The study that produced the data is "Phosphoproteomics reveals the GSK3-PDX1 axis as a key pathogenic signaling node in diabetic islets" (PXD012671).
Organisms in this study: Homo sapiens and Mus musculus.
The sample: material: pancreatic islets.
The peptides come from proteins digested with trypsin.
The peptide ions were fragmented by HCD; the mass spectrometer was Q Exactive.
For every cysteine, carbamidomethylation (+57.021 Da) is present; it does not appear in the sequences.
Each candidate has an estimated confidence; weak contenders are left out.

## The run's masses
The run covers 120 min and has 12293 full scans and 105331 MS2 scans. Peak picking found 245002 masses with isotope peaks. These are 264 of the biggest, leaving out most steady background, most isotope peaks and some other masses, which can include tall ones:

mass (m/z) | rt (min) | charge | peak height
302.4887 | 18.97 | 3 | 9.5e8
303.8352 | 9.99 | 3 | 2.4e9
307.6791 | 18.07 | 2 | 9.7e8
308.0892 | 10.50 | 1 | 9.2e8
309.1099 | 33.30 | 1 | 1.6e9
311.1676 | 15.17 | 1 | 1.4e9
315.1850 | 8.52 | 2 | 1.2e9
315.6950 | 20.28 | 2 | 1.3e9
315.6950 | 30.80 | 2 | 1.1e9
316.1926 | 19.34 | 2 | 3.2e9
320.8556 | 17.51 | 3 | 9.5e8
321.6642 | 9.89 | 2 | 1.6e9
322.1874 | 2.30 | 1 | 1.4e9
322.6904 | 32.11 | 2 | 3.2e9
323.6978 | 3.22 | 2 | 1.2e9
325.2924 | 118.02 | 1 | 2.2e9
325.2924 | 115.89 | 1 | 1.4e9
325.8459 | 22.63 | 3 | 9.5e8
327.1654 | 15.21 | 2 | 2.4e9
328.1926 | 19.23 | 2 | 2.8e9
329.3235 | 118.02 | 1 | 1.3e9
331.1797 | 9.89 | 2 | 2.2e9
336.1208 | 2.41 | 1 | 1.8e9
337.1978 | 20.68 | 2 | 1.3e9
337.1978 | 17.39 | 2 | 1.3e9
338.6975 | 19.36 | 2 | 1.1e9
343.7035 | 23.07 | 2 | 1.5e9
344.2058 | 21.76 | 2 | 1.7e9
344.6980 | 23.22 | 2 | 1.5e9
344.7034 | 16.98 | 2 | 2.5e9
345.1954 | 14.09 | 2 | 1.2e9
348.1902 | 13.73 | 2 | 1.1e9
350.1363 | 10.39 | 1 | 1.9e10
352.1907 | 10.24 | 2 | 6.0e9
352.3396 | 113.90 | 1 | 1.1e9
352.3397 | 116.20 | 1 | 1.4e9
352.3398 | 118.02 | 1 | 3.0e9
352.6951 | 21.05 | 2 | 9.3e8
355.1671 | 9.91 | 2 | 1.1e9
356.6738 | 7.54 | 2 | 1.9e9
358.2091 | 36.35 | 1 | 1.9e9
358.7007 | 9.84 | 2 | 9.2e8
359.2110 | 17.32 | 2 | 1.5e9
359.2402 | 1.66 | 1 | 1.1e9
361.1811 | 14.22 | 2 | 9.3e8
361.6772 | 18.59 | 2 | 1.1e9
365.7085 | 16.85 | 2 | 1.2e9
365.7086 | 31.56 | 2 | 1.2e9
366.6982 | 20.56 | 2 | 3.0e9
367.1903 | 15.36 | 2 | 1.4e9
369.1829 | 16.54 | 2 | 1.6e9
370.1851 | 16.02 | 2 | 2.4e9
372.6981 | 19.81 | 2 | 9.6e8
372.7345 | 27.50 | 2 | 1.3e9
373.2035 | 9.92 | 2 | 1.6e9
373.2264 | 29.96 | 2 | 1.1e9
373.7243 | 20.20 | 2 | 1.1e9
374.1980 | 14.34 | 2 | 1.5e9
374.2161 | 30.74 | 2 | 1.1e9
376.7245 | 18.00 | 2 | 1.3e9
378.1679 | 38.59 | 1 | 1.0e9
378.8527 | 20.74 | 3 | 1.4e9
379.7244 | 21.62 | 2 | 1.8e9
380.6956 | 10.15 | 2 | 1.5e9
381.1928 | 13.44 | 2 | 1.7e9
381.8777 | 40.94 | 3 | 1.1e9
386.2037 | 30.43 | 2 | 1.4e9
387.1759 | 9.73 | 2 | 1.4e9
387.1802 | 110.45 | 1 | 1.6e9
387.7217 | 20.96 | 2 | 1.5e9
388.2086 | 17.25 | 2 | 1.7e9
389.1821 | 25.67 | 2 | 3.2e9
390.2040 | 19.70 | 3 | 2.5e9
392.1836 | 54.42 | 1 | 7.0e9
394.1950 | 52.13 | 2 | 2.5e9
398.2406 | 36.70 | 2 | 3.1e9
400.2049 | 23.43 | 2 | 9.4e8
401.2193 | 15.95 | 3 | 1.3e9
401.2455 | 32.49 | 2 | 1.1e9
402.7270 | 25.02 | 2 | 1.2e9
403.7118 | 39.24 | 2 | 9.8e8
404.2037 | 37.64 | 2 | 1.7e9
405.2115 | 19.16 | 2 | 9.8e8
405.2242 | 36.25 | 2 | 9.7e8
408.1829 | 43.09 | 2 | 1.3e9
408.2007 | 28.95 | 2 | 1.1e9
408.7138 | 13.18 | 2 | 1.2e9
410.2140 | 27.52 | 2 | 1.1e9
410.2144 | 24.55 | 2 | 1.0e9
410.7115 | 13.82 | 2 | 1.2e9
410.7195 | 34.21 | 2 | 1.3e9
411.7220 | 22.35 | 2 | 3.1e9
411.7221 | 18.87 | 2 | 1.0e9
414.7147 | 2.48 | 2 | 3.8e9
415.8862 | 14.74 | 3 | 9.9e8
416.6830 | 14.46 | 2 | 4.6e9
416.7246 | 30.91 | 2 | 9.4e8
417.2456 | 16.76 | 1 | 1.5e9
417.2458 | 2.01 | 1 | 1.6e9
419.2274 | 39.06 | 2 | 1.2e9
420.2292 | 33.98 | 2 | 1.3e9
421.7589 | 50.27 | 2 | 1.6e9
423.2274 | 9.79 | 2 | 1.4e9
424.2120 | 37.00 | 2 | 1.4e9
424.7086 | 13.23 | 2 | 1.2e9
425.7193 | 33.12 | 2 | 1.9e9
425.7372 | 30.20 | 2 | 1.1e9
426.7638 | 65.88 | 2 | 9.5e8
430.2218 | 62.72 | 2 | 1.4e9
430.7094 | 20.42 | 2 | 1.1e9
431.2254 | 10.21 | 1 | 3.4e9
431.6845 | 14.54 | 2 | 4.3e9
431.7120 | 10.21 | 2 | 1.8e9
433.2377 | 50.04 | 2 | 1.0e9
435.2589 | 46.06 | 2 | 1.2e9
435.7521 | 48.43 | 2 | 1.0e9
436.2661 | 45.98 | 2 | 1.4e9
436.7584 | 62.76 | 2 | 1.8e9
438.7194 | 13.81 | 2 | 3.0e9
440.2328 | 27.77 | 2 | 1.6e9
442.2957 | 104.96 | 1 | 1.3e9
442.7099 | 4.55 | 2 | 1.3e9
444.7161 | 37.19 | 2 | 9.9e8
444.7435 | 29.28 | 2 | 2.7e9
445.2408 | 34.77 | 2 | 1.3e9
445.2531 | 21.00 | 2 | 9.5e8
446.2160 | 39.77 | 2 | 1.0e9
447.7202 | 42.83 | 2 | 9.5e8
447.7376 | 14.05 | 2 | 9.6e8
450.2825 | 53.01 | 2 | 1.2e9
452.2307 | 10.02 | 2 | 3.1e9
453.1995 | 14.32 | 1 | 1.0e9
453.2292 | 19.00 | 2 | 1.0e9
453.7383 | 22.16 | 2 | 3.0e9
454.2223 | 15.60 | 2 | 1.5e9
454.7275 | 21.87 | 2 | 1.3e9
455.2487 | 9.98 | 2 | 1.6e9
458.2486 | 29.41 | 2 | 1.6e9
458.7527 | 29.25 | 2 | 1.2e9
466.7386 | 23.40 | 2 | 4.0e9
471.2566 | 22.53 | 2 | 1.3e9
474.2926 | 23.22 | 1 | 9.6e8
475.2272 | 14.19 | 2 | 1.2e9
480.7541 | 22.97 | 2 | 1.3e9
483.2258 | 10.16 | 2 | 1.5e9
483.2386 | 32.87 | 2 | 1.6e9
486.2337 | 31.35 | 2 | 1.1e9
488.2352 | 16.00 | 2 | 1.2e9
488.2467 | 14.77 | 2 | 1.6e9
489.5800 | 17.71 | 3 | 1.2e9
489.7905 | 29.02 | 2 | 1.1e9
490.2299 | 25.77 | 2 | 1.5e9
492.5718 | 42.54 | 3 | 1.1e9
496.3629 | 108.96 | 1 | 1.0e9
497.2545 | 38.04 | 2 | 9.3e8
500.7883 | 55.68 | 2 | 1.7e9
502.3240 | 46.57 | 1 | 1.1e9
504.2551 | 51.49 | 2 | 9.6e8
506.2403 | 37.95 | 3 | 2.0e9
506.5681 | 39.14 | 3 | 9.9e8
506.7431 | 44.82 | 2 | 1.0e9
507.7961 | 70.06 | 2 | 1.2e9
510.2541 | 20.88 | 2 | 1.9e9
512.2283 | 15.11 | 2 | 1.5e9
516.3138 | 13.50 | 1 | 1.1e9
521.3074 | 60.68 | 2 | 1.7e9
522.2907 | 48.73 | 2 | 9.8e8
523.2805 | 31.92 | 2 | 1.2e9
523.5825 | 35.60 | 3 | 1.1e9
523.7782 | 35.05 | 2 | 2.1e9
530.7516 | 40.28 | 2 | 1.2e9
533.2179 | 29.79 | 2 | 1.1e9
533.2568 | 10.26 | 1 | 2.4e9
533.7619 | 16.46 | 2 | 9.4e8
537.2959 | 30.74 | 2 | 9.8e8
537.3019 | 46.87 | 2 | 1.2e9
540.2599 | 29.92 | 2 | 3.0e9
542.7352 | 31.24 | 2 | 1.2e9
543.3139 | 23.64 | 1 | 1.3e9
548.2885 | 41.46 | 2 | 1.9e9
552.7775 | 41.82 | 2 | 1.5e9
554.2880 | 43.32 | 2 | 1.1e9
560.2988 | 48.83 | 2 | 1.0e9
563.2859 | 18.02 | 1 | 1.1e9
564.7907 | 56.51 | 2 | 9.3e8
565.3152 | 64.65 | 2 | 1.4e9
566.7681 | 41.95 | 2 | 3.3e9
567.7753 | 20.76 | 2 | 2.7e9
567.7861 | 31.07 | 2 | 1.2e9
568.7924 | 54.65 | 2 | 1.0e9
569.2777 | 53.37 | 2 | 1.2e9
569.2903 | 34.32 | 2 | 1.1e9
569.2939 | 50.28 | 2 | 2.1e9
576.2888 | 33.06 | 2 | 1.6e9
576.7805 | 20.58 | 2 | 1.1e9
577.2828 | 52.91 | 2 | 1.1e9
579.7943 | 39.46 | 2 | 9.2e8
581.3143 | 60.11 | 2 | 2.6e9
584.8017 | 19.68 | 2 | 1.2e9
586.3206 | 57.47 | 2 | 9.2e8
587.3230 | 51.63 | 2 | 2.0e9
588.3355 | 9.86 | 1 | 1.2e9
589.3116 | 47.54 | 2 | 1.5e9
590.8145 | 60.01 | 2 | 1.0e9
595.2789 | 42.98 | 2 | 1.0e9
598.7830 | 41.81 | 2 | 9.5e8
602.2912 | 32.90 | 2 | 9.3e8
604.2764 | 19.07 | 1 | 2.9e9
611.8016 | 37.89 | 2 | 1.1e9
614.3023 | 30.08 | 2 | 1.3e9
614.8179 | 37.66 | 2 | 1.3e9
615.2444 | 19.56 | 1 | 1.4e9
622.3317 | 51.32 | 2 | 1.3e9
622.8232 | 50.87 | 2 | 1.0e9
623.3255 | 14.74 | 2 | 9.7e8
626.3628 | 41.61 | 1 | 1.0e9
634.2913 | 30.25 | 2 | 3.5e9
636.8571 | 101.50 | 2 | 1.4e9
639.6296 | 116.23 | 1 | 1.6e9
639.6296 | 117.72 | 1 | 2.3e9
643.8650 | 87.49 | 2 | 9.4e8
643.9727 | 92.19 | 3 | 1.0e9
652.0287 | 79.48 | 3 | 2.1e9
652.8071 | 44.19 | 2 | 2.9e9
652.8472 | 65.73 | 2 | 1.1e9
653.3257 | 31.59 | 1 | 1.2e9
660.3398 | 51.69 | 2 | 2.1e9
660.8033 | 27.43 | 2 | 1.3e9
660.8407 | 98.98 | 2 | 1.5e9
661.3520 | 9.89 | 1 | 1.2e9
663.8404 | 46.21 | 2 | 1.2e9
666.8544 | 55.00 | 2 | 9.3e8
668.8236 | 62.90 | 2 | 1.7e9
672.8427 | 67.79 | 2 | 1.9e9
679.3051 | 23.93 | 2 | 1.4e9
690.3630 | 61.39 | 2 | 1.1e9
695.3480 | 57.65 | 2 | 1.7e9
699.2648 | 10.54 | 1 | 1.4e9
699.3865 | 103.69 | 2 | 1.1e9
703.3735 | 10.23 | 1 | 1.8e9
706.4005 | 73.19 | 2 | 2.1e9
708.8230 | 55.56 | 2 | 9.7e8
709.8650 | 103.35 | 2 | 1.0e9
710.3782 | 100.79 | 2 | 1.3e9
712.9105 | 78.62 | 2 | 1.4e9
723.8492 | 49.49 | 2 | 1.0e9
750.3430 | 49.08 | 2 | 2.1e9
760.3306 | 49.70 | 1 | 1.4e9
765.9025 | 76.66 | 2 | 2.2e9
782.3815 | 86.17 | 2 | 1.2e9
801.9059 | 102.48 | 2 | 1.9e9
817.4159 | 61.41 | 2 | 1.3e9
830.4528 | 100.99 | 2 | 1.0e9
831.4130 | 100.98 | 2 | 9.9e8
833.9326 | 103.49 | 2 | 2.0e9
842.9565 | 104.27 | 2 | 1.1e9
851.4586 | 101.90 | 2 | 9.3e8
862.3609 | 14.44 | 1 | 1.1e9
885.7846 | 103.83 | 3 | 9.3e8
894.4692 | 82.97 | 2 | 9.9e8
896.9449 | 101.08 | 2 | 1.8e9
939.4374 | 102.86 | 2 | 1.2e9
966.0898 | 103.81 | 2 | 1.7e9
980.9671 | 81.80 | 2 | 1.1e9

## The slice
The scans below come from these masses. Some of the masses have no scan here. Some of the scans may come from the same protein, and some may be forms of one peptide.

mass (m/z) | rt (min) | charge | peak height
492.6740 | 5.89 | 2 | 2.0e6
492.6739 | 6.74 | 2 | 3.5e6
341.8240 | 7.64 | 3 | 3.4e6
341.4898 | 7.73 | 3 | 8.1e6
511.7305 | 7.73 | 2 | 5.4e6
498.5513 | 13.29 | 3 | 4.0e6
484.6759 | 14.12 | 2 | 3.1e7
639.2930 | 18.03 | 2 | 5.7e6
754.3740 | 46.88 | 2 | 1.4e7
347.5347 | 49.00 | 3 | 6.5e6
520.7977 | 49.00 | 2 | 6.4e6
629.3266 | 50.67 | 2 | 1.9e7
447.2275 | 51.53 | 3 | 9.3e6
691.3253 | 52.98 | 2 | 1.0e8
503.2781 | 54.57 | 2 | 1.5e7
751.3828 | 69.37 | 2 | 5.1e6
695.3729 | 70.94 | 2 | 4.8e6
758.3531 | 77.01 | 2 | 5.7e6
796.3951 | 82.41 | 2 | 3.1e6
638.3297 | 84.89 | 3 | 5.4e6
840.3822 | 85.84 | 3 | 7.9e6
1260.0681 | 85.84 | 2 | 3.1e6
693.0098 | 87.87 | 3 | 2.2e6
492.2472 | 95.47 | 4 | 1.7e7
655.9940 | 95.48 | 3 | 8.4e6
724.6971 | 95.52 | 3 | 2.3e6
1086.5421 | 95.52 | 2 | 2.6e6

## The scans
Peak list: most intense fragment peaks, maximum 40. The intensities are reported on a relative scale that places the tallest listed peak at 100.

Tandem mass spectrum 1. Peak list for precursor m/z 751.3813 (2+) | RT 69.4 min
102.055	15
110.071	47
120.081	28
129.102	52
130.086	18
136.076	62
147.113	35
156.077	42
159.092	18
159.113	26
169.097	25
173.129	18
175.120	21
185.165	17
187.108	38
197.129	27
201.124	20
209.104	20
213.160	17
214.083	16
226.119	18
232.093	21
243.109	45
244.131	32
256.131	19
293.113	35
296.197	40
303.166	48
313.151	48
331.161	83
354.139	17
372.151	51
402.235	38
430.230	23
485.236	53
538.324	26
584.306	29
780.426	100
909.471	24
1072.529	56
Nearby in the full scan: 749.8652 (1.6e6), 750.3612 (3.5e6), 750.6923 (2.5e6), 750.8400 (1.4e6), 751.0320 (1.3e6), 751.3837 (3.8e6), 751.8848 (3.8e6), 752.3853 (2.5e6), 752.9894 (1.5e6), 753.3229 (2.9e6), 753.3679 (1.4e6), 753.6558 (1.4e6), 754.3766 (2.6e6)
Shortlist:
#1 VSSGVYEPVVIESH (firm, 99%)
Protein: Early estrogen-induced gene 1 protein (EEIG1, Q5T9C2)
Peaks accounted for: 156.08 (y1) | 243.11 (y2) | 372.15 (y3) | 485.24 (y4) | 584.31 (y5) | 780.43 (y7) | 909.47 (y8) | 1072.53 (y9) | 187.11 (b2) | 331.16 (b4) | 430.23 (b5) | 354.14 (y3-H2O) | 169.10 (b2-H2O) | 256.13 (b3-H2O) | 313.15 (b4-H2O) | 159.11 (a2) | 303.17 (a4) | 402.24 (a5) | 185.17 (int VI-CO) | 197.13 (int PV) | 213.16 (int VI) | 214.08 (int SSG-H2O) | 226.12 (int SGV-H2O) | 232.09 (int SSG) | 244.13 (int SGV) | 293.11 (int YE) | 296.20 (int PVV) | 538.32 (int PVVIE) | 102.06 (imm E) | 110.07 (imm H) | 136.08 (imm Y)

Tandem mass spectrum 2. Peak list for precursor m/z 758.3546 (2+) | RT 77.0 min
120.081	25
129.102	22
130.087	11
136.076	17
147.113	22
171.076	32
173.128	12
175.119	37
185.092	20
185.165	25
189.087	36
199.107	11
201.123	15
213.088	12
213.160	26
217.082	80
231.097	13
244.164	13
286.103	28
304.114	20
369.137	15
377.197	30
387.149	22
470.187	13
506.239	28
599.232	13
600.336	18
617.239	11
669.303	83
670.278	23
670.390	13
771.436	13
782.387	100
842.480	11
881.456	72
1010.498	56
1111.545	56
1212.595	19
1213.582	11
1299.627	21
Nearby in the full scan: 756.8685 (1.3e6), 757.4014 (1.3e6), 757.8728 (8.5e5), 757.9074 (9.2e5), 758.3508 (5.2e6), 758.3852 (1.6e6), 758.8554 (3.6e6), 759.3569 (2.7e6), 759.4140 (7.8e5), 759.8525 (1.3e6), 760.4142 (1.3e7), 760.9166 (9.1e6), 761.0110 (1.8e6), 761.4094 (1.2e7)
Shortlist:
#1 TDSTTEVIYEAMR (firm, 99%)
Protein: DCC-interacting protein 13-beta (APPL2, Q8NEU8)
Peaks accounted for: 175.12 (y1) | 377.20 (y3) | 506.24 (y4) | 669.30 (y5) | 782.39 (y6) | 881.46 (y7) | 1010.50 (y8) | 1111.55 (y9) | 1212.60 (y10) | 1299.63 (y11) | 217.08 (b2) | 304.11 (b3) | 286.10 (b3-H2O) | 387.15 (b4-H2O) | 617.24 (b6-H2O) | 189.09 (a2) | 185.17 (int VI-CO) | 213.09 (int TE-H2O) | 213.16 (int VI) | 231.10 (int TE) | 136.08 (imm Y)

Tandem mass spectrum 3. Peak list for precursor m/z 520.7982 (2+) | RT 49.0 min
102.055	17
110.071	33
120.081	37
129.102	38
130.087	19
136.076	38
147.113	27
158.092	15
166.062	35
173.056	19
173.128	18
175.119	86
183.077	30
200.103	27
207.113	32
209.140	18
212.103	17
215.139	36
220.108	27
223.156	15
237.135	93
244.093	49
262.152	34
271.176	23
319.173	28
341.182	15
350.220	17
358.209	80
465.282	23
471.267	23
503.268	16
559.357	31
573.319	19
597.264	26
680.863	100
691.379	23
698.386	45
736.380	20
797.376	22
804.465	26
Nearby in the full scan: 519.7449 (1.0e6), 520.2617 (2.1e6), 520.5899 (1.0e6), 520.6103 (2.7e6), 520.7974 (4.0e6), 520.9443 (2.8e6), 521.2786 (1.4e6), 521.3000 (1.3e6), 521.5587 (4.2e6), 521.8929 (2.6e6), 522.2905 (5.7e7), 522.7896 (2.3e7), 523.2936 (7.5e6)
Shortlist:
#1 VHIGYLPNK (firm, 99%)
Protein: GTP cyclohydrolase 1 (GCH1, P30793)
Peaks accounted for: 147.11 (y1) | 358.21 (y3) | 691.38 (y6) | 804.47 (y7) | 471.27 (y8++) | 237.14 (b2) | 350.22 (b3) | 129.10 (y1-H2O) | 130.09 (y1-NH3) | 341.18 (y3-NH3) | 209.14 (a2) | 110.07 (imm H) | 136.08 (imm Y)

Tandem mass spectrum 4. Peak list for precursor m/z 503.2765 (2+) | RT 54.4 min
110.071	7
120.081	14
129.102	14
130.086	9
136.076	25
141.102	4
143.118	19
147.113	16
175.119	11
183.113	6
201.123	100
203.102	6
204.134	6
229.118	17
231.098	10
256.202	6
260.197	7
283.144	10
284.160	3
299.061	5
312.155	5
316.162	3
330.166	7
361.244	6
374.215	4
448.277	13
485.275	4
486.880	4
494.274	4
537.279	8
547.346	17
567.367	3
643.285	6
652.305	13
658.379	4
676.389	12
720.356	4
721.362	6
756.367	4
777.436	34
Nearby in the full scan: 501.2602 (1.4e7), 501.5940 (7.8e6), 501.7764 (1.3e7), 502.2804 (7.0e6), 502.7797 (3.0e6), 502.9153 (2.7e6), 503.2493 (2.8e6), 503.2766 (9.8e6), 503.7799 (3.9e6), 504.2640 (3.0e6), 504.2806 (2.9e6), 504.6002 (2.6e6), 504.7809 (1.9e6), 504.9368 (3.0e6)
Shortlist:
#1 DLTEVSTLK (firm, 99%)
Protein: DCC-interacting protein 13-beta (APPL2, Q8NEU8)
Peaks accounted for: 147.11 (y1) | 260.20 (y2) | 361.24 (y3) | 448.28 (y4) | 547.35 (y5) | 676.39 (y6) | 777.44 (y7) | 229.12 (b2) | 330.17 (b3) | 129.10 (y1-H2O) | 130.09 (y1-NH3) | 658.38 (y6-H2O) | 312.16 (b3-H2O) | 201.12 (a2) | 494.27 (precursor-H2O++) | 203.10 (int TE-CO) | 231.10 (int TE)

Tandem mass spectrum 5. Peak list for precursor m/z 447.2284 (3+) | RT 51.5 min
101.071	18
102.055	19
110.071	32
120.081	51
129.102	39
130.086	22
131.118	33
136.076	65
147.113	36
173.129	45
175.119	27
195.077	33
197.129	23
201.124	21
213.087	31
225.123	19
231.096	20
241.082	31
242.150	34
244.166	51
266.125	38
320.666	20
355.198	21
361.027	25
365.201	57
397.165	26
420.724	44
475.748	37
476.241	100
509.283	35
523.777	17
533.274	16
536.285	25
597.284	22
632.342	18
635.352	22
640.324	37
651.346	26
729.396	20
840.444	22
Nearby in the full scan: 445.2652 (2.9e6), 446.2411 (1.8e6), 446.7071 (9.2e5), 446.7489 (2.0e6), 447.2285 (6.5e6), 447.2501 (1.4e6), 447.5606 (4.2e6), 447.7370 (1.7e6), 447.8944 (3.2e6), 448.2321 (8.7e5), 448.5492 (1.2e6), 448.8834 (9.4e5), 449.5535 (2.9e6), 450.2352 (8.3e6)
Shortlist:
#1 EELQSLMHQPK (firm, 99%)
Protein: Pre-B-cell leukemia transcription factor-interacting protein 1 (PBXIP1, Q96AQ6)
Peaks accounted for: 147.11 (y1) | 244.17 (y2) | 509.28 (y4) | 640.32 (y5) | 320.67 (y5++) | 840.44 (y7) | 420.72 (y7++) | 597.28 (b10++) | 129.10 (y1-H2O) | 130.09 (y1-NH3) | 355.20 (y3-NH3) | 475.75 (y8-H2O++) | 476.24 (y8-NH3++) | 241.08 (b2-H2O) | 102.06 (a1) | 231.10 (a2) | 173.13 (int SL-CO) | 201.12 (int SL) | 242.15 (int LQ) | 266.13 (int HQ) | 397.17 (int MHQ) | 101.07 (imm Q) | 110.07 (imm H)

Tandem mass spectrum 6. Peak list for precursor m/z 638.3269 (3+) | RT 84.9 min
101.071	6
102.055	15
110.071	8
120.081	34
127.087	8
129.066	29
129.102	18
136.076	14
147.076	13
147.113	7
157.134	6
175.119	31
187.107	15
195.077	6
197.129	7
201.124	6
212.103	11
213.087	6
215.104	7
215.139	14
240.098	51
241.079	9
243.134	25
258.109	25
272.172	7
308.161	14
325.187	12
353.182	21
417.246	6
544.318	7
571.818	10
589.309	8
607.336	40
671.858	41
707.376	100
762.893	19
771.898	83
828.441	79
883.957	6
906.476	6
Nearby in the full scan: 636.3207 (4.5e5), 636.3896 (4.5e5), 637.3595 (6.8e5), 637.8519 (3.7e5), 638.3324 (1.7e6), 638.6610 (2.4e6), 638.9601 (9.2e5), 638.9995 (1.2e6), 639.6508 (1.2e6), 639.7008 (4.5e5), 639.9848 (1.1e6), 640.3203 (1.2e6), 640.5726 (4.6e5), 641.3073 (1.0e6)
Shortlist:
#1 EQLEAEAQALRQELER (firm, 99%)
Protein: Pre-B-cell leukemia transcription factor-interacting protein 1 (PBXIP1, Q96AQ6)
Peaks accounted for: 175.12 (y1) | 417.25 (y3) | 571.82 (y9++) | 607.34 (y10++) | 671.86 (y11++) | 707.38 (y12++) | 771.90 (y13++) | 828.44 (y14++) | 258.11 (b2) | 762.89 (y13-H2O++) | 883.96 (y15-NH3++) | 240.10 (b2-H2O) | 241.08 (b2-NH3) | 353.18 (b3-H2O) | 102.06 (a1) | 215.14 (int LE-CO) | 243.13 (int LE) | 101.07 (imm Q)

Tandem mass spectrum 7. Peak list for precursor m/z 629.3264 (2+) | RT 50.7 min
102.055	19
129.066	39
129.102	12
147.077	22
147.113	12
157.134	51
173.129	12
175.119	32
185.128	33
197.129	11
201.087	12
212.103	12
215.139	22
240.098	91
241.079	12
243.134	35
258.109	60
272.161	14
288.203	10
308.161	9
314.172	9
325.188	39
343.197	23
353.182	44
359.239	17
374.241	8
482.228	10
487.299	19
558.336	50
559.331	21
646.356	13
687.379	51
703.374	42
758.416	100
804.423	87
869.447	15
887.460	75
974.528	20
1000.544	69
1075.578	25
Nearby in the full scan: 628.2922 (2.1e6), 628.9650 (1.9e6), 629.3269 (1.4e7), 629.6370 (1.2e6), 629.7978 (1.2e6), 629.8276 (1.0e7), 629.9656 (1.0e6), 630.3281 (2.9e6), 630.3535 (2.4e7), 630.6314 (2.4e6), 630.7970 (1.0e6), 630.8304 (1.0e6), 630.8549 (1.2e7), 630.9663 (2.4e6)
Shortlist:
#1 EQLEAEAQALR (firm, 99%)
Protein: Pre-B-cell leukemia transcription factor-interacting protein 1 (PBXIP1, Q96AQ6)
Peaks accounted for: 175.12 (y1) | 288.20 (y2) | 359.24 (y3) | 487.30 (y4) | 558.34 (y5) | 687.38 (y6) | 758.42 (y7) | 887.46 (y8) | 1000.54 (y9) | 258.11 (b2) | 869.45 (y8-H2O) | 240.10 (b2-H2O) | 241.08 (b2-NH3) | 353.18 (b3-H2O) | 482.23 (b4-H2O) | 102.06 (a1) | 343.20 (a3) | 157.13 (int AL-CO) | 185.13 (int AL) | 201.09 (int EA) | 215.14 (int LE-CO) | 243.13 (int LE) | 314.17 (int LEA)

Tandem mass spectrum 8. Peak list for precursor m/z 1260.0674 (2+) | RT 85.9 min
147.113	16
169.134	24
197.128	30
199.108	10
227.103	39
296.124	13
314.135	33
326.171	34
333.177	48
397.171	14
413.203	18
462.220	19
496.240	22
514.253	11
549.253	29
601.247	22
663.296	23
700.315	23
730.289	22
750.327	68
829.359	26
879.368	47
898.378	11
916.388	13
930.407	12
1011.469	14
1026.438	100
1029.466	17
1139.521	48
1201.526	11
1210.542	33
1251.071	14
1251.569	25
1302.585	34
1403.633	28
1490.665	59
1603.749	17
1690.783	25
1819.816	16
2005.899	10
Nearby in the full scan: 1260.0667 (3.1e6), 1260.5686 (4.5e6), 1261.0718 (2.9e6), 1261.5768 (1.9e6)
Shortlist:
#1 VPESTGEESLSTYIFESNSEGEK (firm, 99%)
Protein: DCC-interacting protein 13-beta (APPL2, Q8NEU8)
Peaks accounted for: 147.11 (y1) | 333.18 (y3) | 462.22 (y4) | 549.25 (y5) | 663.30 (y6) | 750.33 (y7) | 879.37 (y8) | 1026.44 (y9) | 1139.52 (y10) | 1302.59 (y11) | 1403.63 (y12) | 1490.67 (y13) | 1603.75 (y14) | 1690.78 (y15) | 1819.82 (y16) | 2005.90 (y18) | 1210.54 (y22++) | 197.13 (b2) | 326.17 (b3) | 413.20 (b4) | 514.25 (b5) | 700.32 (b7) | 829.36 (b8) | 916.39 (b9) | 1029.47 (b10) | 1201.53 (y22-H2O++) | 496.24 (b5-H2O) | 898.38 (b9-H2O) | 1011.47 (b10-H2O) | 169.13 (a2) | 1251.07 (precursor-H2O++) | 199.11 (int PE-CO) | 227.10 (int PE) | 296.12 (int PES-H2O) | 314.14 (int PES) | 601.25 (int PESTGE) | 1251.57 (precursor-H2O++ M+1)

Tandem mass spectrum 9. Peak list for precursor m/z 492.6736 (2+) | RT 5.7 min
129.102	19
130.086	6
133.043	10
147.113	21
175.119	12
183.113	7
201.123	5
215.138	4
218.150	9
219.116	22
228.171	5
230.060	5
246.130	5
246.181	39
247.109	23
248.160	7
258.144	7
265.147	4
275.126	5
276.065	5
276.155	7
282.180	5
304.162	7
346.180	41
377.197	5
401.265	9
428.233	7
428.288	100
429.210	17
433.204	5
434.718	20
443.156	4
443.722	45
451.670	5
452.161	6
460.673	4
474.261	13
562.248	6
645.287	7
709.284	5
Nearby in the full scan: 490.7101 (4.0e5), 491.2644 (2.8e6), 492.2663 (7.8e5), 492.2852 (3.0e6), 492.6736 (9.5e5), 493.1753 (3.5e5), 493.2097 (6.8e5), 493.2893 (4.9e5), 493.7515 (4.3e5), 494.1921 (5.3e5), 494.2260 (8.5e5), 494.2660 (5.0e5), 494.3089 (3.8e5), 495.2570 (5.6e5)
Shortlist:
#1 CDM(+15.99)EEER (good, 90%)
Protein: Ras-related protein Rab-3B (RAB3B, P20337)
Peaks accounted for: 175.12 (y1) | 304.16 (y2) | 433.20 (y3) | 562.25 (y4) | 709.28 (y5) | 276.07 (b2) | 645.29 (y5-CH4SO) | 133.04 (a1) | 460.67 (precursor-CH4SO++)

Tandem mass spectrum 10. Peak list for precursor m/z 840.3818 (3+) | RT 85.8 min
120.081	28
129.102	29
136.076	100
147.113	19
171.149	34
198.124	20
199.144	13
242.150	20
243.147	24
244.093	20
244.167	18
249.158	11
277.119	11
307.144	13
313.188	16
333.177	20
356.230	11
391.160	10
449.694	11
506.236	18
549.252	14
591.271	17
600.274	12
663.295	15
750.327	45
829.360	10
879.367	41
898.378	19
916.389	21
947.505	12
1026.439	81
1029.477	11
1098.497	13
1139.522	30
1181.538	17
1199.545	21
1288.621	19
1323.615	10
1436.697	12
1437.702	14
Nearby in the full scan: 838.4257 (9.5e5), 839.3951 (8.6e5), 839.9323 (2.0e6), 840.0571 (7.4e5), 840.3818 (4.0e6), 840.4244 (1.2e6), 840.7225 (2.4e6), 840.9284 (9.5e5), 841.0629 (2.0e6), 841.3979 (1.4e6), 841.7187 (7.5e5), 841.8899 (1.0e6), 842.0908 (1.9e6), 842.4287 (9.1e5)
Same neutral mass as scan 8, at another charge and at about the same time. Recurring here: scan 8's y1, y3, y5, y6, y7, y8, y9 and y10.
Shortlist:
#1 VPESTGEESLSTYIFESNSEGEK (firm, 99%)
Protein: DCC-interacting protein 13-beta (APPL2, Q8NEU8)
Peaks accounted for: 147.11 (y1) | 333.18 (y3) | 549.25 (y5) | 663.30 (y6) | 750.33 (y7) | 879.37 (y8) | 1026.44 (y9) | 1139.52 (y10) | 829.36 (b8) | 916.39 (b9) | 1029.48 (b10) | 129.10 (y1-H2O) | 898.38 (b9-H2O) | 1098.50 (b11-H2O) | 1199.55 (b12-H2O) | 277.12 (int FE) | 120.08 (imm F) | 136.08 (imm Y)

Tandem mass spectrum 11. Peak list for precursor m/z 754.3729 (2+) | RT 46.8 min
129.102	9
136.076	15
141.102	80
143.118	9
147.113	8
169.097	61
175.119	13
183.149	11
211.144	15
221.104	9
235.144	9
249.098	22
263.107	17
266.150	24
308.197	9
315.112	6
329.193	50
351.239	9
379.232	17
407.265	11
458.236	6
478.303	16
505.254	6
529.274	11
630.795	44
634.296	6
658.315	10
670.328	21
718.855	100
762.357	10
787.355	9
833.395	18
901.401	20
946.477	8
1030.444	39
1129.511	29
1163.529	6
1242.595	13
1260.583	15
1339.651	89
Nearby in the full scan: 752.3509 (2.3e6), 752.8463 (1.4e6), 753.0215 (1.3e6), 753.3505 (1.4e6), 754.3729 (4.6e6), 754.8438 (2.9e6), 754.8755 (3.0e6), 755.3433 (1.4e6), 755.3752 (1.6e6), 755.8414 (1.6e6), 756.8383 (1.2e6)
Shortlist:
#1 APPLVENEEAEPGR (firm, 99%)
Protein: PDZ domain-containing protein GIPC1 (GIPC1, O14908)
Peaks accounted for: 175.12 (y1) | 329.19 (y3) | 458.24 (y4) | 529.27 (y5) | 658.32 (y6) | 787.36 (y7) | 901.40 (y8) | 1030.44 (y9) | 1129.51 (y10) | 1242.60 (y11) | 1339.65 (y12) | 670.33 (y12++) | 718.86 (y13++) | 169.10 (b2) | 266.15 (b3) | 379.23 (b4) | 478.30 (b5) | 141.10 (a2) | 351.24 (a4) | 183.15 (int PL-CO) | 211.14 (int PL) | 308.20 (int PPL) | 407.27 (int PPLV)

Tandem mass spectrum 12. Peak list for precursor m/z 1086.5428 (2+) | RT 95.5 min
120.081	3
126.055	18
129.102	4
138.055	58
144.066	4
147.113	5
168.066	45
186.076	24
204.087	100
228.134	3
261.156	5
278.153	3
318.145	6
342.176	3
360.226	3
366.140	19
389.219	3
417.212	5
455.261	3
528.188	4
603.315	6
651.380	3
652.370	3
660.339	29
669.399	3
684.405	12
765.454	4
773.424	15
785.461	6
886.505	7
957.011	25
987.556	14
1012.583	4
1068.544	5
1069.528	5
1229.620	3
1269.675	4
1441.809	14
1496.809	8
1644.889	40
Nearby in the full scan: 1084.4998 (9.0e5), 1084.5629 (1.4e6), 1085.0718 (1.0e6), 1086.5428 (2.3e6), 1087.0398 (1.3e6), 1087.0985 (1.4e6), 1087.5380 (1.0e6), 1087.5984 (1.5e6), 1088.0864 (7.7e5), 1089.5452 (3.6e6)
Shortlist:
#1 LNN(+730.26)ITIIGPLDMK (good, 90%)
Protein: Transmembrane protein 106B (TMEM106B, Q9NUM4)
Peaks accounted for: 147.11 (y1) | 278.15 (y2) | 603.32 (y5) | 660.34 (y6) | 773.42 (y7) | 886.51 (y8) | 987.56 (y9) | 228.13 (b2) | 342.18 (b3) | 455.26 (b4) | 669.40 (b6) | 129.10 (y1-H2O) | 651.38 (b6-H2O) | 652.37 (b6-NH3) | 765.45 (b7-NH3) | 138.06 (ox HexNAc fragment) | 144.07 (ox HexNAc fragment) | 168.07 (ox HexNAc-2H2O) | 186.08 (ox HexNAc-H2O) | 204.09 (ox HexNAc) | 366.14 (ox HexHexNAc) | 528.19 (ox Hex2HexNAc) | 1441.81 (Y0) | 1644.89 (Y1)

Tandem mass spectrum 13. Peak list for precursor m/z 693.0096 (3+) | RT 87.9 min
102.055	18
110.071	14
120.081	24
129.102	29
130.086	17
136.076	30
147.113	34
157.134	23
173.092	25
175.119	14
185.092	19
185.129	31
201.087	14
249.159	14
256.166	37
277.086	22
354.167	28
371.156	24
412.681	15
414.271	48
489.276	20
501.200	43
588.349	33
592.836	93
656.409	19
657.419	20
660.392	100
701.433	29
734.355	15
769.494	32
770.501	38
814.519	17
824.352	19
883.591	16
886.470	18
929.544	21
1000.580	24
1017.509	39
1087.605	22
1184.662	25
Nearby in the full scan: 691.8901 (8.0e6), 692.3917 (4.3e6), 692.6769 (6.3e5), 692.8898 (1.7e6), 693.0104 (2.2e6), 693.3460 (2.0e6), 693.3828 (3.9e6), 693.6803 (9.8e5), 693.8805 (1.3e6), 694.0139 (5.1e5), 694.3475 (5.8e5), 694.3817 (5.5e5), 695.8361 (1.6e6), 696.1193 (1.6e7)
Shortlist:
#1 PRDPDNELYFAHGLFSAK (tentative, 50%)
Protein: PI-PLC X domain-containing protein 3 (PLCXD3, Q63HM9), if the peptide is right
Peaks accounted for: 147.11 (y1) | 824.35 (b7) | 412.68 (b7++) | 129.10 (y1-H2O) | 130.09 (y1-NH3) | 102.06 (imm E) | 110.07 (imm H) | 120.08 (imm F) | 136.08 (imm Y)

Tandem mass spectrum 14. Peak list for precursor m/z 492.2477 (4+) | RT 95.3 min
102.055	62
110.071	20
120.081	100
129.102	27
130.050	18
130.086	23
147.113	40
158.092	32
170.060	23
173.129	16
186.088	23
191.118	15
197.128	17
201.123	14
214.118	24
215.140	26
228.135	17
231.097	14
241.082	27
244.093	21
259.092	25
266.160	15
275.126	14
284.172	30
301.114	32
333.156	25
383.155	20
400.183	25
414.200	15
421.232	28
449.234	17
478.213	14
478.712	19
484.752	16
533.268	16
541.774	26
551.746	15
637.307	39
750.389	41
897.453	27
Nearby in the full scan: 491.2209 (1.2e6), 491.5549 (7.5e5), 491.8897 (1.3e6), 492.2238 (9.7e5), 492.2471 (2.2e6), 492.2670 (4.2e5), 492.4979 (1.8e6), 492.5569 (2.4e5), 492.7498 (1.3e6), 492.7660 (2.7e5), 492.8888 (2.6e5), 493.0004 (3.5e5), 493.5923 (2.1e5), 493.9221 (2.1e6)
Shortlist:
#1 VNEGLEEINAFLTDHHK (firm, 99%)
Protein: PI-PLC X domain-containing protein 3 (PLCXD3, Q63HM9)
Peaks accounted for: 147.11 (y1) | 284.17 (y2) | 421.23 (y3) | 637.31 (y5) | 750.39 (y6) | 897.45 (y7) | 449.23 (y7++) | 484.75 (y8++) | 541.77 (y9++) | 214.12 (b2) | 400.18 (b4) | 129.10 (y1-H2O) | 130.09 (y1-NH3) | 266.16 (y2-H2O) | 383.16 (b4-NH3) | 158.09 (int NA-CO) | 186.09 (int NA) | 197.13 (int LT-H2O) | 215.14 (int LT) | 228.14 (int IN) | 231.10 (int EE-CO) | 241.08 (int EE-H2O) | 244.09 (int NE) | 259.09 (int EE) | 275.13 (int HH) | 301.11 (int NEG) | 333.16 (int NAF) | 414.20 (int NEGL) | 102.06 (imm E) | 110.07 (imm H) | 120.08 (imm F)

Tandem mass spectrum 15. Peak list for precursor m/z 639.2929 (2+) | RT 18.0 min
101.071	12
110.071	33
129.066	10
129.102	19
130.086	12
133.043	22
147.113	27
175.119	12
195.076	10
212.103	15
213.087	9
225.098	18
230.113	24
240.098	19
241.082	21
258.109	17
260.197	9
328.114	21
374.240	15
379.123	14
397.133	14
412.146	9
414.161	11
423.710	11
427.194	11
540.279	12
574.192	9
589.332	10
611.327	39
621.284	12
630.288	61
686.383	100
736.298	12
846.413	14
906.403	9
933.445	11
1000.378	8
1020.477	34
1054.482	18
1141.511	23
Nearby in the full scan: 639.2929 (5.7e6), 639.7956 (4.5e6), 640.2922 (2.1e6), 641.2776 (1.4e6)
Shortlist:
#1 QESSCPSQNLK (firm, 99%)
Protein: DCC-interacting protein 13-beta (APPL2, Q8NEU8)
Peaks accounted for: 147.11 (y1) | 260.20 (y2) | 374.24 (y3) | 589.33 (y5) | 686.38 (y6) | 846.41 (y7) | 423.71 (y7++) | 933.45 (y8) | 1020.48 (y9) | 258.11 (b2) | 129.10 (y1-H2O) | 130.09 (y1-NH3) | 240.10 (b2-H2O) | 241.08 (b2-NH3) | 328.11 (b3-NH3) | 414.16 (b4-H2O) | 574.19 (b5-H2O) | 1000.38 (b9-H2O) | 101.07 (a1) | 230.11 (a2) | 630.29 (precursor-H2O++) | 427.19 (int PSQN) | 540.28 (int PSQNL) | 133.04 (imm C(cam))

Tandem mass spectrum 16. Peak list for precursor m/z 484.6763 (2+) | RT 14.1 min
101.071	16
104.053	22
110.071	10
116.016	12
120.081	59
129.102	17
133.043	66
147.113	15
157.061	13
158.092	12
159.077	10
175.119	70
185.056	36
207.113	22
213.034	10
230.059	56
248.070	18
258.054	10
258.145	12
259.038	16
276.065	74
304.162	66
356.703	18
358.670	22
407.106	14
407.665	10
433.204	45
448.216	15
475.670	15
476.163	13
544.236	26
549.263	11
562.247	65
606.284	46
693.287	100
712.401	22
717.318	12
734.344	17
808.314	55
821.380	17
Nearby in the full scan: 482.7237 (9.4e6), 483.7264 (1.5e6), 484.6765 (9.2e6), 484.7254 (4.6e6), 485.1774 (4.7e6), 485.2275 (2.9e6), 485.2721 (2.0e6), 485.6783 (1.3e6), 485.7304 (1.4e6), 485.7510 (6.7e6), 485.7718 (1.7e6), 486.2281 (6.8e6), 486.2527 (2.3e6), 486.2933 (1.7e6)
Compared with scan 9, the neutral mass is about 15.99 Da lighter. Shared peaks include that scan's b2, y1, y2, y3 and y4. Moved by the same mass: scan 9's y5 to 693.29.
Shortlist:
#1 CDMEEER (firm, 99%)
Protein: Ras-related protein Rab-3B (RAB3B, P20337)
Peaks accounted for: 175.12 (y1) | 304.16 (y2) | 433.20 (y3) | 562.25 (y4) | 693.29 (y5) | 808.31 (y6) | 276.07 (b2) | 407.11 (b3) | 158.09 (y1-NH3) | 544.24 (y4-H2O) | 258.05 (b2-H2O) | 133.04 (a1) | 248.07 (a2) | 475.67 (precursor-H2O++) | 476.16 (precursor-NH3++) | 104.05 (imm M)

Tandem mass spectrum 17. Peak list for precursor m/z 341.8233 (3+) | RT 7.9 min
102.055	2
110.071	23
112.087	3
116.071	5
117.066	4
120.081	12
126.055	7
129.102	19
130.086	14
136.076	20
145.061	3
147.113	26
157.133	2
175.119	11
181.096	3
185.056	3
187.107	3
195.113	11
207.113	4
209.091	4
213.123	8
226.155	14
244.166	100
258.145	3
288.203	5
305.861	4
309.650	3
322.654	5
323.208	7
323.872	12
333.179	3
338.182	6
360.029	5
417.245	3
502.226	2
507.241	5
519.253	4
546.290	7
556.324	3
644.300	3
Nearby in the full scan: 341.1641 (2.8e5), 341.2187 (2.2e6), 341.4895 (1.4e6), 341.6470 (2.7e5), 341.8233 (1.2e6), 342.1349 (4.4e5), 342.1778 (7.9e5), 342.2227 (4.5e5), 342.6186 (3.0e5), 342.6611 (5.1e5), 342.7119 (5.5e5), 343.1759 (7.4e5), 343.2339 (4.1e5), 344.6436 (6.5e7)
Shortlist:
#1 SGSFHSSGEK selected as M+1 (firm, 99%)
Protein: Pre-B-cell leukemia transcription factor-interacting protein 1 (PBXIP1, Q96AQ6)
Peaks accounted for: 147.11 (y1) | 333.18 (y3) | 507.24 (y5) | 644.30 (y6) | 322.65 (y6++) | 145.06 (b2) | 129.10 (y1-H2O) | 130.09 (y1-NH3) | 258.15 (y2-H2O) | 117.07 (a2) | 102.06 (imm E) | 110.07 (imm H) | 120.08 (imm F)

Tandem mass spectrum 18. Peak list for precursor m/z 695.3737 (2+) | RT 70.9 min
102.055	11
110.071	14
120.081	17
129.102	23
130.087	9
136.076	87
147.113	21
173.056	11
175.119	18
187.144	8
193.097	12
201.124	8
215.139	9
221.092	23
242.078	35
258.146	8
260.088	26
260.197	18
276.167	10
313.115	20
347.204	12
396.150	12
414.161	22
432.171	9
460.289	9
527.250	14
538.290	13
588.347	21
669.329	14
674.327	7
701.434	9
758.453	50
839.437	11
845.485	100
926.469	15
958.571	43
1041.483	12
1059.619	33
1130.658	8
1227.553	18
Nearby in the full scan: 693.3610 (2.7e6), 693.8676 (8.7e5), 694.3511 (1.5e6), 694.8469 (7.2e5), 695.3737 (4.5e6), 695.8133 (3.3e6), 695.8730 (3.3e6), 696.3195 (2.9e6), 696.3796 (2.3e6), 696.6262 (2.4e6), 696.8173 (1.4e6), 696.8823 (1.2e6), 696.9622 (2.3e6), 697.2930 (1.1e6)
Shortlist:
#1 DGSATLSGIQLATR (firm, 99%)
Protein: Early estrogen-induced gene 1 protein (EEIG1, Q5T9C2)
Peaks accounted for: 175.12 (y1) | 276.17 (y2) | 347.20 (y3) | 460.29 (y4) | 588.35 (y5) | 701.43 (y6) | 758.45 (y7) | 845.49 (y8) | 958.57 (y9) | 1059.62 (y10) | 1130.66 (y11) | 173.06 (b2) | 260.09 (b3) | 432.17 (b5) | 242.08 (b3-H2O) | 313.12 (b4-H2O) | 414.16 (b5-H2O) | 527.25 (b6-H2O) | 187.14 (int TL-CO) | 201.12 (int LS) | 215.14 (int TL) | 258.15 (int LSG)
Probably co-isolated: YGEDSGLMYDLK [z=2] - 147.11 (y1) | 221.09 (b2) | 260.20 (y2) | 538.29 (y4) | 669.33 (y5) | 839.44 (y7) | 926.47 (y8) | 1227.55 (y11)

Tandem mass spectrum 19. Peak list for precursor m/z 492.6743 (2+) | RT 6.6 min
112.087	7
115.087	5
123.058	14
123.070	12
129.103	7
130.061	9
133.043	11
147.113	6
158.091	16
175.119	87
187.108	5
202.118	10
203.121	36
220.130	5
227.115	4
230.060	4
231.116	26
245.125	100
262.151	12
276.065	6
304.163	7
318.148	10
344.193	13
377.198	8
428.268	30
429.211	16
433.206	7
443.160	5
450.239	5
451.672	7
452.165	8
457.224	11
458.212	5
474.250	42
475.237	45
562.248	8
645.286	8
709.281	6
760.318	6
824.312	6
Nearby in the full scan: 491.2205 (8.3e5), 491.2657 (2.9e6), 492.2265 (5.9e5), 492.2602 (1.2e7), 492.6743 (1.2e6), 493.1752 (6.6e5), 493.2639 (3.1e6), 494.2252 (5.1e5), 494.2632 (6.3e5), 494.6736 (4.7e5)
Same precursor as scan 9. The peaks in common include that scan's b2, y1, y2, y3, y4 and y5.
Shortlist:
#1 CDM(+15.99)EEER (firm, 99%)
Protein: Ras-related protein Rab-3B (RAB3B, P20337)
Peaks accounted for: 175.12 (y1) | 304.16 (y2) | 433.21 (y3) | 562.25 (y4) | 709.28 (y5) | 824.31 (y6) | 276.07 (b2) | 158.09 (y1-NH3) | 645.29 (y5-CH4SO) | 760.32 (y6-CH4SO) | 133.04 (a1) | 112.09 (imm R-NH3)

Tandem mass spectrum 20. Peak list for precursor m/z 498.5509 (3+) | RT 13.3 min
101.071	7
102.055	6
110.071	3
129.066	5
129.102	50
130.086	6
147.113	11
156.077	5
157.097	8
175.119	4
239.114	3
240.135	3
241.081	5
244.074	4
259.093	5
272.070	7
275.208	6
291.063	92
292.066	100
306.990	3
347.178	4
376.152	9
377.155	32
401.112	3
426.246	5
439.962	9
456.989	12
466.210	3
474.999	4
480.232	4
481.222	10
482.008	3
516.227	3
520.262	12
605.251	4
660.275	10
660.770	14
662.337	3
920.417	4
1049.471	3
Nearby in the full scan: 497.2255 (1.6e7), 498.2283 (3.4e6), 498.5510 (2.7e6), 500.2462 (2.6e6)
Shortlist:
#1 GVQCEEEEEEKK (firm, 99%)
Protein: Gephyrin (GPHN, Q9NQX3)
Peaks accounted for: 147.11 (y1) | 275.21 (y2) | 662.34 (y5) | 920.42 (y7) | 1049.47 (y8) | 605.25 (y9++) | 157.10 (b2) | 130.09 (y1-NH3) | 516.23 (y8-H2O++) | 660.28 (y10-H2O++) | 660.77 (y10-NH3++) | 129.10 (a2) | 101.07 (imm Q) | 102.06 (imm E)

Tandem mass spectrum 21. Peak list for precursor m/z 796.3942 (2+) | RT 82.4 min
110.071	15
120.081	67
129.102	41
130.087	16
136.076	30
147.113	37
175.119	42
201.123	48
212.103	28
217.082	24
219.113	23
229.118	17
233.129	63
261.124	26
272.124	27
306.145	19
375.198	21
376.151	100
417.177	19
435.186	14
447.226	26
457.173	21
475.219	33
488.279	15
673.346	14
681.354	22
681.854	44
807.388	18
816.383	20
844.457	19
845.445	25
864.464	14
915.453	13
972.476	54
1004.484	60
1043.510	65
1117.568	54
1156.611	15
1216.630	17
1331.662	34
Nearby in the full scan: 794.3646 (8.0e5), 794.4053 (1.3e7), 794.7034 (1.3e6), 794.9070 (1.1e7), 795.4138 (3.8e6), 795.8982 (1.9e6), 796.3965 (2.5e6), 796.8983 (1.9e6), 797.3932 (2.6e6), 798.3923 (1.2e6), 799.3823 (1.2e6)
Shortlist:
#1 PYDVLCNEIIAER (firm, 99%)
Protein: SH2 domain-containing protein 4A (SH2D4A, Q9H788)
Peaks accounted for: 175.12 (y1) | 375.20 (y3) | 488.28 (y4) | 844.46 (y7) | 1004.48 (y8) | 1117.57 (y9) | 1216.63 (y10) | 1331.66 (y11) | 261.12 (b2) | 376.15 (b3) | 475.22 (b4) | 233.13 (a2) | 447.23 (a4) | 136.08 (imm Y)

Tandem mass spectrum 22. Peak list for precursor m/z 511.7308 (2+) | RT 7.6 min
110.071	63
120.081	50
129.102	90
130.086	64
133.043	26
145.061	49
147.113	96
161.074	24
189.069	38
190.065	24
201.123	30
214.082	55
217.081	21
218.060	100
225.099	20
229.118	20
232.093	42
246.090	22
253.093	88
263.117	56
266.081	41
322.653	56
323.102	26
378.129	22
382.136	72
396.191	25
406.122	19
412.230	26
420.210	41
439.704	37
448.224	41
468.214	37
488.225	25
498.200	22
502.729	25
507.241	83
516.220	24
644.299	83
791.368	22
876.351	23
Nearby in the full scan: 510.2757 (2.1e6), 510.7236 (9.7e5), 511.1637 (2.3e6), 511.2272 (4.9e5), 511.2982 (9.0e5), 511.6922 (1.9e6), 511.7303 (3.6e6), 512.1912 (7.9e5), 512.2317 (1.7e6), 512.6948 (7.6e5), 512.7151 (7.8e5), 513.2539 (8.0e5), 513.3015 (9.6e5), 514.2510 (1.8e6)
Shortlist:
#1 SGSFHSSGEK (firm, 99%)
Protein: Pre-B-cell leukemia transcription factor-interacting protein 1 (PBXIP1, Q96AQ6)
Peaks accounted for: 147.11 (y1) | 420.21 (y4) | 507.24 (y5) | 644.30 (y6) | 322.65 (y6++) | 791.37 (y7) | 396.19 (y7++) | 439.70 (y8++) | 468.21 (y9++) | 145.06 (b2) | 232.09 (b3) | 516.22 (b5) | 876.35 (b9) | 129.10 (y1-H2O) | 130.09 (y1-NH3) | 214.08 (b3-H2O) | 488.23 (a5) | 502.73 (precursor-H2O++) | 225.10 (int HS) | 110.07 (imm H) | 120.08 (imm F)

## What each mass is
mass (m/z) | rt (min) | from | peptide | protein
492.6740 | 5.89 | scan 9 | CDM(+15.99)EEER | RAB3B
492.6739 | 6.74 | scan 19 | CDM(+15.99)EEER | RAB3B
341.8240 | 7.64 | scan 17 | SGSFHSSGEK selected as M+1 | PBXIP1
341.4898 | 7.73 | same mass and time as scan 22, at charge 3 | SGSFHSSGEK | PBXIP1
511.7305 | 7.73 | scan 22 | SGSFHSSGEK | PBXIP1
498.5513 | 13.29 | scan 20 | GVQCEEEEEEKK | GPHN
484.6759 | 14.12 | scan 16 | CDMEEER | RAB3B
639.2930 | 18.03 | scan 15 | QESSCPSQNLK | APPL2
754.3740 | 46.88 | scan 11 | APPLVENEEAEPGR | GIPC1
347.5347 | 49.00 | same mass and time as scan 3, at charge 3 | VHIGYLPNK | GCH1
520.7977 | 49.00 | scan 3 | VHIGYLPNK | GCH1
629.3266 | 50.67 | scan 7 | EQLEAEAQALR | PBXIP1
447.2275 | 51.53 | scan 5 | EELQSLMHQPK | PBXIP1
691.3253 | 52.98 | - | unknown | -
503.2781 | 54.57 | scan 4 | DLTEVSTLK | APPL2
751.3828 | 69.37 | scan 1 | VSSGVYEPVVIESH | EEIG1
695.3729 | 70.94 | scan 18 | DGSATLSGIQLATR | EEIG1
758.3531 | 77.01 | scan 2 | TDSTTEVIYEAMR | APPL2
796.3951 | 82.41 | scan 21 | PYDVLCNEIIAER | SH2D4A
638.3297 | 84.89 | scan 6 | EQLEAEAQALRQELER | PBXIP1
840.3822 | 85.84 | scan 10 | VPESTGEESLSTYIFESNSEGEK | APPL2
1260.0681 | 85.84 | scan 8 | VPESTGEESLSTYIFESNSEGEK | APPL2
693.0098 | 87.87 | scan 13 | PRDPDNELYFAHGLFSAK (only a guess) | PLCXD3, if the peptide is right
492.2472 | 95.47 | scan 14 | VNEGLEEINAFLTDHHK | PLCXD3
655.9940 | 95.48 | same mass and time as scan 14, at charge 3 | VNEGLEEINAFLTDHHK | PLCXD3
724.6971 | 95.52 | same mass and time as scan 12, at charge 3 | LNN(+730.26)ITIIGPLDMK | TMEM106B
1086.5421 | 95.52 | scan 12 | LNN(+730.26)ITIIGPLDMK | TMEM106B

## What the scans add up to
- Scans 1 and 18: 2 peptides of Early estrogen-induced gene 1 protein (EEIG1, Q5T9C2). These scans cover residues 357-384 of its 384 residues.
- Scans 2, 4, 8, 10 and 15: 4 peptides of DCC-interacting protein 13-beta (APPL2, Q8NEU8). These scans cover residues 122-130, 408-418, 506-518 and 582-604 of its 664 residues.
- Scans 5, 6, 7, 17 and 22: 4 peptides of Pre-B-cell leukemia transcription factor-interacting protein 1 (PBXIP1, Q96AQ6). These scans cover residues 294-304, 385-400 and 545-554 of its 731 residues.